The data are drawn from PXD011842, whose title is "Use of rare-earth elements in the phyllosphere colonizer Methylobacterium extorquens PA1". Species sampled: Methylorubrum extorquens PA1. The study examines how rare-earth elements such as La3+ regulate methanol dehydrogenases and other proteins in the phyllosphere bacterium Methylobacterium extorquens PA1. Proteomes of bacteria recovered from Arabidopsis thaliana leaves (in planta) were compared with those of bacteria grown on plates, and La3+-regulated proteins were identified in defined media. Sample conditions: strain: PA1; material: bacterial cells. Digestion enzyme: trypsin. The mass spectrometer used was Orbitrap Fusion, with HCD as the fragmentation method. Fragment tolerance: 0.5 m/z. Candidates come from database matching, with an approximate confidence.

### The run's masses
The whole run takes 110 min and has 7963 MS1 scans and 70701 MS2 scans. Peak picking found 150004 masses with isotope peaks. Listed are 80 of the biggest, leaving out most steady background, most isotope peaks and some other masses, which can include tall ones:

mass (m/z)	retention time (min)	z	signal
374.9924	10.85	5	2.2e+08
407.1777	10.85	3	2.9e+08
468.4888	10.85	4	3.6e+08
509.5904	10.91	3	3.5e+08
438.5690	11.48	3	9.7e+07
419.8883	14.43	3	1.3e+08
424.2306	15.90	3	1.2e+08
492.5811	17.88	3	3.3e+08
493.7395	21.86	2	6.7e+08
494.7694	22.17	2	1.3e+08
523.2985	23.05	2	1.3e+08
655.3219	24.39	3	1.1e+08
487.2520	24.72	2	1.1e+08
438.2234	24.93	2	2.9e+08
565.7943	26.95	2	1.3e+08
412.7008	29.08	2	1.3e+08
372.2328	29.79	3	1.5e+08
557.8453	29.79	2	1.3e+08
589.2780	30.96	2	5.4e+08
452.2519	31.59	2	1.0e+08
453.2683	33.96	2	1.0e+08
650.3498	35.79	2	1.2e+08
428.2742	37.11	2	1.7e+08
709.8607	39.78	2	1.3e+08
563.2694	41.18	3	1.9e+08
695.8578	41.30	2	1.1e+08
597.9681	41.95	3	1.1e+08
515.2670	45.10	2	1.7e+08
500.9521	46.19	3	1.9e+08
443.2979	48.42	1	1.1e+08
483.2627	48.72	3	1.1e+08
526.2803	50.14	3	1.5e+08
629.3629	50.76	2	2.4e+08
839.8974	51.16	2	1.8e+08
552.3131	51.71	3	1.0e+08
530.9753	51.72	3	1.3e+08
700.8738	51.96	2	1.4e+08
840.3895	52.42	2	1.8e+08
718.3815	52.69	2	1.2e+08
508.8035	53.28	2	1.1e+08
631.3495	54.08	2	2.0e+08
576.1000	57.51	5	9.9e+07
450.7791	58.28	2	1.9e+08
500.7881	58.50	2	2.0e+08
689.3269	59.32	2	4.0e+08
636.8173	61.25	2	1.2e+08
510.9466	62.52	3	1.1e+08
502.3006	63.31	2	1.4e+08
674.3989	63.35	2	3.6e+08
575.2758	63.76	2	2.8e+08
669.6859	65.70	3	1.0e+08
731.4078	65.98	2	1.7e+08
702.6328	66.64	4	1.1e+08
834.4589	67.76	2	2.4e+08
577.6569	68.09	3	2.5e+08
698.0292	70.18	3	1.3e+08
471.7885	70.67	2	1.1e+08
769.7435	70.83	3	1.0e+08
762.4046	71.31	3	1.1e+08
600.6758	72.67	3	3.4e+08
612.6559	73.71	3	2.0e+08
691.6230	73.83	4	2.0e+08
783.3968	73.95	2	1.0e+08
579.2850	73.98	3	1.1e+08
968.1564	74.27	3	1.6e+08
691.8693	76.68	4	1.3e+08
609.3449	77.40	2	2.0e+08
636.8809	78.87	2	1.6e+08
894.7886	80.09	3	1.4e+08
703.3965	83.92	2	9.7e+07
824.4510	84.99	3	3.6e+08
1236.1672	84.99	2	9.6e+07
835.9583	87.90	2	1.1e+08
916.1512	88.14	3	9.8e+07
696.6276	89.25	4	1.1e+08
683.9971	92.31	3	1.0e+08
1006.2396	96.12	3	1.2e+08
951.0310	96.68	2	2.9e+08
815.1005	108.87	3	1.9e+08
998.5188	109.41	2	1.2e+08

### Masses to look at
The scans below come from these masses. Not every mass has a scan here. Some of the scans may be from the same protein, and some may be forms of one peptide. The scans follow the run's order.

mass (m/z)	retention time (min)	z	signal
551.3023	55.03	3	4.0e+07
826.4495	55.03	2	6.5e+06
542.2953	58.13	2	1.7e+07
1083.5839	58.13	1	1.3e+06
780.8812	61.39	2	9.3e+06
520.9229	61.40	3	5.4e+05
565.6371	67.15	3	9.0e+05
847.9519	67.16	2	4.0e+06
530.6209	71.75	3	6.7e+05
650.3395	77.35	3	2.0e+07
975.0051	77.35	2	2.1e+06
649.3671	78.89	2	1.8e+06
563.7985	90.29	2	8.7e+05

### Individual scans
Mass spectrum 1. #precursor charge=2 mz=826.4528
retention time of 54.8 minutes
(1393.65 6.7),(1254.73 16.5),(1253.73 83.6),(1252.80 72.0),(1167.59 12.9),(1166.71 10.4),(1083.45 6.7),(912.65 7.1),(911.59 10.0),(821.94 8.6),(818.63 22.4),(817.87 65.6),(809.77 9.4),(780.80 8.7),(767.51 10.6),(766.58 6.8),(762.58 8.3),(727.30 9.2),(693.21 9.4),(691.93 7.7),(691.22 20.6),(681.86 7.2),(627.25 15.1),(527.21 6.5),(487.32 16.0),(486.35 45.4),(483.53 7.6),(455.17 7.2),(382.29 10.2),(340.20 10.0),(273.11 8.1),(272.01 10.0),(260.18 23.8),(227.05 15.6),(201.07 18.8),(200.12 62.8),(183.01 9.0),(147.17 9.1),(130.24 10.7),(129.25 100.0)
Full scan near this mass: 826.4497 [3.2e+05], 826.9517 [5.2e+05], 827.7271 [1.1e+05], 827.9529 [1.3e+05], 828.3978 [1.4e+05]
Match: EAAKPEDLAQLPEIK - 99%
Protein: Sulfate ABC transporter substrate-binding protein (KEC54_03190, A0AAX3WGA7, Methylorubrum extorquens)
Marked peaks:
m/z 129.25: y_1-H2O
m/z 147.17: y_1
m/z 183.01: b_2-H2O
m/z 260.18: y_2
m/z 272.01: b_3
m/z 382.29: b_4-H2O
m/z 486.35: y_4
m/z 487.32: y_4 13C
m/z 527.21: b_10^2+
m/z 627.25: y_11^2+
m/z 681.86: y_12-H2O^2+
m/z 691.22: y_12^2+
m/z 727.30: y_6
m/z 817.87: parent-H2O^2+
m/z 911.59: y_8
m/z 912.65: y_8 13C
m/z 1166.71: b_11
m/z 1252.80: y_11

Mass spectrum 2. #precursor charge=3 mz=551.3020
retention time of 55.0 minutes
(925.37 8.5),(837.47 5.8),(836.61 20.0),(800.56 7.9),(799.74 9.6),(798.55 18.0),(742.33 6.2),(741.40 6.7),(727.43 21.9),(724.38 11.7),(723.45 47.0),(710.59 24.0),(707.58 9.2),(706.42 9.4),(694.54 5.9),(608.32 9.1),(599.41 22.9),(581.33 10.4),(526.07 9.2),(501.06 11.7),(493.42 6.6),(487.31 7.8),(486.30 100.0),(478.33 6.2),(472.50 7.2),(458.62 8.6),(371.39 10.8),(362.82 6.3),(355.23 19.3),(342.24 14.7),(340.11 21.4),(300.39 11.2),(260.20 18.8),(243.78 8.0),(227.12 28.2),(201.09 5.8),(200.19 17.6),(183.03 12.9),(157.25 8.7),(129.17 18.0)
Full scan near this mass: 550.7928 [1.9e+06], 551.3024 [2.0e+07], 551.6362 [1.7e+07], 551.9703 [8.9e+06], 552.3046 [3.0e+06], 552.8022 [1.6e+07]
Same neutral mass as scan 1, in a different charge state and at about the same time. Recurring here: scan 1's y_2, y_4 and y_6.
Match: EAAKPEDLAQLPEIK - 99%
Protein: Sulfate ABC transporter substrate-binding protein (KEC54_03190, A0AAX3WGA7, Methylorubrum extorquens)
Marked peaks:
m/z 129.17: y_1-H2O
m/z 183.03: b_2-H2O
m/z 243.78: y_4^2+
m/z 260.20: y_2
m/z 300.39: y_5^2+
m/z 371.39: b_7^2+
m/z 486.30: y_4
m/z 487.31: y_4 13C
m/z 581.33: y_5-H2O
m/z 599.41: y_5
m/z 608.32: b_6-H2O
m/z 727.43: y_6
m/z 741.40: b_7
m/z 798.55: y_7
m/z 799.74: y_7 13C
m/z 925.37: b_9

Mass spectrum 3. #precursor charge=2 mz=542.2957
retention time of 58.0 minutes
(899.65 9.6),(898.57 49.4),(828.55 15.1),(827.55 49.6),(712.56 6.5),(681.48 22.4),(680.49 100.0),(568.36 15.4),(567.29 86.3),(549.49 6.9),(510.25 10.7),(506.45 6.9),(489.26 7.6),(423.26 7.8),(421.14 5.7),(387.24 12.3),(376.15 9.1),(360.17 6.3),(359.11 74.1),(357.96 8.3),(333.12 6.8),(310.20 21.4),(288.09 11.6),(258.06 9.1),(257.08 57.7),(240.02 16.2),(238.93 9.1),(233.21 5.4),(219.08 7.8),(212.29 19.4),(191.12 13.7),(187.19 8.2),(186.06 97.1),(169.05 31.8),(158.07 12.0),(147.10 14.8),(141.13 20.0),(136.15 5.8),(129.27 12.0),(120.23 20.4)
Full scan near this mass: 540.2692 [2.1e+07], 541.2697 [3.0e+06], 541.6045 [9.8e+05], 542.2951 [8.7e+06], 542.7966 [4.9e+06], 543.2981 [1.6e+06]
Match: ANAFLGSLYK - 99%
Protein: Sulfate ABC transporter substrate-binding protein (KEC54_03190, A0AAX3WGA7, Methylorubrum extorquens)
Marked peaks:
m/z 136.15: imm. Y
m/z 147.10: y_1
m/z 158.07: a_2
m/z 169.05: b_2-NH3
m/z 186.06: b_2
m/z 240.02: b_3-NH3
m/z 257.08: b_3
m/z 310.20: y_2
m/z 376.15: a_4
m/z 387.24: b_4-NH3
m/z 423.26: y_3
m/z 489.26: a_5
m/z 510.25: y_4
m/z 567.29: y_5
m/z 568.36: y_5 13C
m/z 680.49: y_6
m/z 681.48: y_6 13C
m/z 827.55: y_7
m/z 828.55: y_7 13C
m/z 898.57: y_8
m/z 899.65: y_8 13C

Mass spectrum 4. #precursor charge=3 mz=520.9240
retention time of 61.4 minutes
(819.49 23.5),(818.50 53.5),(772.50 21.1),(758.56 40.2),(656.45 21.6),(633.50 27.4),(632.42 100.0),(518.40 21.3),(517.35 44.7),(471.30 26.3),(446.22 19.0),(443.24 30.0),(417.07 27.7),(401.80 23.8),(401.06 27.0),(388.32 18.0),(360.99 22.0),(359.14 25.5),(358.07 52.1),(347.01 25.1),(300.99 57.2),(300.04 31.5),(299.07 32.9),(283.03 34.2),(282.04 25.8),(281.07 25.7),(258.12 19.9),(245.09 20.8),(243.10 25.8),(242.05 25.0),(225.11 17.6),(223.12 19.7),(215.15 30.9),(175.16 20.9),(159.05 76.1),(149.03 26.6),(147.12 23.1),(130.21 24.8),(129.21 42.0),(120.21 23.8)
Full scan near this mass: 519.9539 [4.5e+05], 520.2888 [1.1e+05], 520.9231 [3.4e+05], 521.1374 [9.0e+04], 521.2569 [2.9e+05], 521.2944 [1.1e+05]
Match: IEDLQGSWDEIQK - 99%
Protein: Sulfate ABC transporter substrate-binding protein (KEC54_03190, A0AAX3WGA7, Methylorubrum extorquens)
Marked peaks:
m/z 129.21: y_1-H2O
m/z 147.12: y_1
m/z 159.05: imm. W
m/z 215.15: a_2
m/z 225.11: b_2-H2O
m/z 243.10: b_2
m/z 258.12: y_2-NH3
m/z 358.07: b_3
m/z 388.32: y_3
m/z 471.30: b_4
m/z 517.35: y_4
m/z 632.42: y_5
m/z 633.50: y_5 13C
m/z 656.45: b_6
m/z 818.50: y_6
m/z 819.49: y_6 13C

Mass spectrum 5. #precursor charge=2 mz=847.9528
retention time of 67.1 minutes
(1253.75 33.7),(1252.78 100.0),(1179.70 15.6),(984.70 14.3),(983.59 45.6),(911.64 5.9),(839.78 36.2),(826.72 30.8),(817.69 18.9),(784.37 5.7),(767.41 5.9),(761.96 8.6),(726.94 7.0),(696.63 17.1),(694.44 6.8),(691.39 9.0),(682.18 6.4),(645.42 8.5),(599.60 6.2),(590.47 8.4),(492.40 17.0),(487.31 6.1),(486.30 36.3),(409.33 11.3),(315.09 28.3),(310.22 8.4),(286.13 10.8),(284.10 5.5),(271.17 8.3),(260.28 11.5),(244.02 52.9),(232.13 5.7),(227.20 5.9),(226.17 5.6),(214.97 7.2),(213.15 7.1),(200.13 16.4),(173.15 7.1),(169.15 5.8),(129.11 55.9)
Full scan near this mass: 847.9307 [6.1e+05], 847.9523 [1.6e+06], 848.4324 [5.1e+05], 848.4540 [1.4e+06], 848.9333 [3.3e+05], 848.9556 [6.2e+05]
Against scan 1, the neutral mass is about 43.00 Da heavier. The peaks in common include scan 1's y_2, y_4, y_8, y_11 and y_12^2+. Shifted by that mass: scan 1's b_3 to 315.09.
Match: [+43.0058]-EAAKPEDLAQLPEIK - 85%
Protein: Sulfate ABC transporter substrate-binding protein (KEC54_03190, A0AAX3WGA7, Methylorubrum extorquens)
Marked peaks:
m/z 129.11: y_1-H2O
m/z 173.15: b_1
m/z 226.17: b_2-H2O
m/z 244.02: b_2
m/z 260.28: y_2
m/z 315.09: b_3
m/z 486.30: y_4
m/z 487.31: y_4 13C
m/z 599.60: y_5
m/z 691.39: y_12^2+
m/z 761.96: y_14^2+
m/z 767.41: b_7-NH3
m/z 784.37: b_7
m/z 839.78: parent-NH3^2+
m/z 911.64: y_8
m/z 1252.78: y_11
m/z 1253.75: y_11 13C

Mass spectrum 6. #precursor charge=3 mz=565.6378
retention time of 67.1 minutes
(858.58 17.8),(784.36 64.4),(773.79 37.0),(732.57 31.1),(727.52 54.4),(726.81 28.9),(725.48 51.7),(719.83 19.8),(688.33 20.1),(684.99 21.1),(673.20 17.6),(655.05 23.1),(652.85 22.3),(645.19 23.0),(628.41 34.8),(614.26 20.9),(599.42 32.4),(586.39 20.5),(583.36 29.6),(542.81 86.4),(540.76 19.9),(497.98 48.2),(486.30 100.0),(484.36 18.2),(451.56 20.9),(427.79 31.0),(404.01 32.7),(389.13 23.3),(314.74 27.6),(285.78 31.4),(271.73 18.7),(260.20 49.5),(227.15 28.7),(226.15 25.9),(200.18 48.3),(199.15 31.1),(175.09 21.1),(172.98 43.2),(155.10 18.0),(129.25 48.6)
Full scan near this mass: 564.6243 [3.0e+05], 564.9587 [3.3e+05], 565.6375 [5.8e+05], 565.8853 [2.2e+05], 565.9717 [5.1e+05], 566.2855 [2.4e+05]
Same neutral mass as scan 5, at another charge and at about the same time. Shared peaks include scan 5's b_1, b_7, y_2, y_4 and y_5.
Match: [+43.0058]-EAAKPEDLAQLPEIK - 90%
Protein: Sulfate ABC transporter substrate-binding protein (KEC54_03190, A0AAX3WGA7, Methylorubrum extorquens)
Marked peaks:
m/z 172.98: b_1
m/z 226.15: b_2-H2O
m/z 260.20: y_2
m/z 389.13: y_3
m/z 486.30: y_4
m/z 599.42: y_5
m/z 726.81: y_13^2+
m/z 727.52: y_6
m/z 784.36: b_7

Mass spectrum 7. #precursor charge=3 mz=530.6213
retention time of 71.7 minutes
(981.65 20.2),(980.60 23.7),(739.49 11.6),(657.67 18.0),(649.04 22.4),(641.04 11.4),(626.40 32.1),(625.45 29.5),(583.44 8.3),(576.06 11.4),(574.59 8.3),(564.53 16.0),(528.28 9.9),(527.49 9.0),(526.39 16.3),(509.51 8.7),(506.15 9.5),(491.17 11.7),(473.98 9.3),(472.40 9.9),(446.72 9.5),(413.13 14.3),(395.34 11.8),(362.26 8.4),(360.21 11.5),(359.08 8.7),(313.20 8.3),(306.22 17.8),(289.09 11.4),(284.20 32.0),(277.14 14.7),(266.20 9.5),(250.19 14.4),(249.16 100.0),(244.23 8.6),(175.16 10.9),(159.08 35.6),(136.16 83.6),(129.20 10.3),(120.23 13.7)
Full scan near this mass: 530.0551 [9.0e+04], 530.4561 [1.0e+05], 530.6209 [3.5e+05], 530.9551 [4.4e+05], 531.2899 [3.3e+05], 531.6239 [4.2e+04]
Match: YIWFNQIVIEHK - 99%
Protein: Copper-binding protein (KEC54_10450, A0AAX3WNX9, Methylorubrum extorquens)
Marked peaks:
m/z 120.23: imm. F
m/z 129.20: y_1-H2O
m/z 136.16: imm. Y
m/z 159.08: imm. W
m/z 249.16: a_2
m/z 266.20: y_2-H2O
m/z 277.14: b_2
m/z 284.20: y_2
m/z 313.20: y_5^2+
m/z 413.13: y_3
m/z 491.17: y_8^2+
m/z 526.39: y_4
m/z 564.53: y_9^2+
m/z 625.45: y_5
m/z 657.67: y_10^2+
m/z 980.60: y_8

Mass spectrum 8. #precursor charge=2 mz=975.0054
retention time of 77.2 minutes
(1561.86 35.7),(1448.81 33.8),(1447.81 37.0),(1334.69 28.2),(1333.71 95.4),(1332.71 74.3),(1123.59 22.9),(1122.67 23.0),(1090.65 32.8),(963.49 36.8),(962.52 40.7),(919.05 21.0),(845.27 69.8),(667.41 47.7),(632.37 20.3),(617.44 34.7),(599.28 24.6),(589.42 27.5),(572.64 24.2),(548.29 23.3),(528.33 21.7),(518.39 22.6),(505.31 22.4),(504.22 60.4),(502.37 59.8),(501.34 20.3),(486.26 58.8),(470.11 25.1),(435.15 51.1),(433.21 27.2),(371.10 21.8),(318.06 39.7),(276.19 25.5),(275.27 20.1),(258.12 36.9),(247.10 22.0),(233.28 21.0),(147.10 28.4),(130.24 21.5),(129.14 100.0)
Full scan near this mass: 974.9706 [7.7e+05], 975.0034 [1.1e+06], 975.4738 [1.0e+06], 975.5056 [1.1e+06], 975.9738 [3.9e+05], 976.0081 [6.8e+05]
Match: LFKIEDLQGSWDEIQK - 98%
Protein: Sulfate ABC transporter substrate-binding protein (KEC54_03190, A0AAX3WGA7, Methylorubrum extorquens)
Marked peaks:
m/z 129.14: y_1-H2O
m/z 147.10: y_1
m/z 233.28: a_2
m/z 275.27: y_2
m/z 502.37: b_4
m/z 632.37: y_5
m/z 845.27: y_14^2+
m/z 962.52: y_8
m/z 1090.65: y_9
m/z 1447.81: y_12
m/z 1448.81: y_12 13C
m/z 1561.86: b_13

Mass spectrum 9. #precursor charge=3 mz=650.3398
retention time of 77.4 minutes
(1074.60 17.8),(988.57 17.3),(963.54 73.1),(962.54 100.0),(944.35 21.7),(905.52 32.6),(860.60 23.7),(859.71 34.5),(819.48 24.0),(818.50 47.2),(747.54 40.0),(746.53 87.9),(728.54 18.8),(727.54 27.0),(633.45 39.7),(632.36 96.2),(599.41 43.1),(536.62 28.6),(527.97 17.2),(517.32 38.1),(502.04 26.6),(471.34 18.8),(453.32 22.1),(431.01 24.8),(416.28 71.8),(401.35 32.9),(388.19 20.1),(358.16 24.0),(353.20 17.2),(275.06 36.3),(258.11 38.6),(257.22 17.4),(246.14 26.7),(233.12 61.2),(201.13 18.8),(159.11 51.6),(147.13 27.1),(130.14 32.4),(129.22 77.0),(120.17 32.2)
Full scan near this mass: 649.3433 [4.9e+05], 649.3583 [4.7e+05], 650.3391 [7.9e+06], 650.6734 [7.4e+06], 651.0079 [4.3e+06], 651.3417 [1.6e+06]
The same neutral mass as scan 8, in a different charge state and at about the same time. Recurring here: scan 8's y_1, y_2, y_5 and y_8.
Match: LFKIEDLQGSWDEIQK - 99%
Protein: Sulfate ABC transporter substrate-binding protein (KEC54_03190, A0AAX3WGA7, Methylorubrum extorquens)
Marked peaks:
m/z 120.17: imm. F
m/z 129.22: y_1-H2O
m/z 147.13: y_1
m/z 159.11: imm. W
m/z 233.12: a_2
m/z 257.22: y_2-H2O
m/z 275.06: y_2
m/z 388.19: y_3
m/z 453.32: y_7^2+
m/z 517.32: y_4
m/z 632.36: y_5
m/z 633.45: y_5 13C
m/z 746.53: b_6
m/z 747.54: b_6 13C
m/z 818.50: y_6
m/z 819.48: y_6 13C
m/z 905.52: y_7
m/z 962.54: y_8
m/z 963.54: y_8 13C

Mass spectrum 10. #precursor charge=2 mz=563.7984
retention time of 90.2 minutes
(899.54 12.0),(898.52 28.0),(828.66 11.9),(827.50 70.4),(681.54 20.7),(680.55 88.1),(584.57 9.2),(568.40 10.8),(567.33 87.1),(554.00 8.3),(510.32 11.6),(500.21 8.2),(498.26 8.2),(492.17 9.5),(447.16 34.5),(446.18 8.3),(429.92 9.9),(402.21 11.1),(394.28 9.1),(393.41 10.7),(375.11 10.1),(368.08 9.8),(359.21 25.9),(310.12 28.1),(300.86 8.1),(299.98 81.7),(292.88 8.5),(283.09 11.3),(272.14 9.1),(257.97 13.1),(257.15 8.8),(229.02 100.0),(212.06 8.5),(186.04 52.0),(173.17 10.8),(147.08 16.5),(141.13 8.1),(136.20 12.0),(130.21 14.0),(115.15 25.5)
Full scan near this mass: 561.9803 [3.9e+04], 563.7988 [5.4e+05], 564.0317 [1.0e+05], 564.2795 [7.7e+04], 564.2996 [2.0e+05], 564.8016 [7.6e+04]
Relative to scan 3, the neutral mass is about 43.01 Da heavier. Recurring here: scan 3's y_1, y_2, y_4, y_5, y_6, y_7 and y_8. Shifted by that mass: that scan's b_2 to 229.02, b_3 to 299.98.
Match: [+43.0058]-ANAFLGSLYK - 85%
Protein: Sulfate ABC transporter substrate-binding protein (KEC54_03190, A0AAX3WGA7, Methylorubrum extorquens)
Marked peaks:
m/z 115.15: b_1
m/z 136.20: imm. Y
m/z 147.08: y_1
m/z 212.06: b_2-NH3
m/z 229.02: b_2
m/z 272.14: a_3
m/z 283.09: b_3-NH3
m/z 299.98: b_3
m/z 310.12: y_2
m/z 447.16: b_4
m/z 510.32: y_4
m/z 567.33: y_5
m/z 568.40: y_5 13C
m/z 680.55: y_6
m/z 681.54: y_6 13C
m/z 827.50: y_7
m/z 828.66: y_7 13C
m/z 898.52: y_8
m/z 899.54: y_8 13C

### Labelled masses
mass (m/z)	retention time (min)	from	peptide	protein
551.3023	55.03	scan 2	EAAKPEDLAQLPEIK	Sulfate ABC transporter substrate-binding protein (A0AAX3WGA7)
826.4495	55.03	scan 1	EAAKPEDLAQLPEIK	Sulfate ABC transporter substrate-binding protein (A0AAX3WGA7)
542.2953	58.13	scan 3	ANAFLGSLYK	Sulfate ABC transporter substrate-binding protein (A0AAX3WGA7)
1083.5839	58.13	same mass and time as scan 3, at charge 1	ANAFLGSLYK	Sulfate ABC transporter substrate-binding protein (A0AAX3WGA7)
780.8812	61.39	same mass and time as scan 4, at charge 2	IEDLQGSWDEIQK	Sulfate ABC transporter substrate-binding protein (A0AAX3WGA7)
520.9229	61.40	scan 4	IEDLQGSWDEIQK	Sulfate ABC transporter substrate-binding protein (A0AAX3WGA7)
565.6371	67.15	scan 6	[+43.0058]-EAAKPEDLAQLPEIK	Sulfate ABC transporter substrate-binding protein (A0AAX3WGA7)
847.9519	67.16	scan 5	[+43.0058]-EAAKPEDLAQLPEIK	Sulfate ABC transporter substrate-binding protein (A0AAX3WGA7)
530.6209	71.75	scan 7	YIWFNQIVIEHK	Copper-binding protein (A0AAX3WNX9)
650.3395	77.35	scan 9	LFKIEDLQGSWDEIQK	Sulfate ABC transporter substrate-binding protein (A0AAX3WGA7)
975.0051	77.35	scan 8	LFKIEDLQGSWDEIQK	Sulfate ABC transporter substrate-binding protein (A0AAX3WGA7)
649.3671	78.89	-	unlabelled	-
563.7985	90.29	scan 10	[+43.0058]-ANAFLGSLYK	Sulfate ABC transporter substrate-binding protein (A0AAX3WGA7)

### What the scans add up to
- Scans 1, 2, 3, 4, 5, 6, 8, 9 and 10: 4 peptides of Sulfate ABC transporter substrate-binding protein (KEC54_03190, A0AAX3WGA7, Methylorubrum extorquens). These scans cover residues 197-206 and 308-338 of its 355 residues.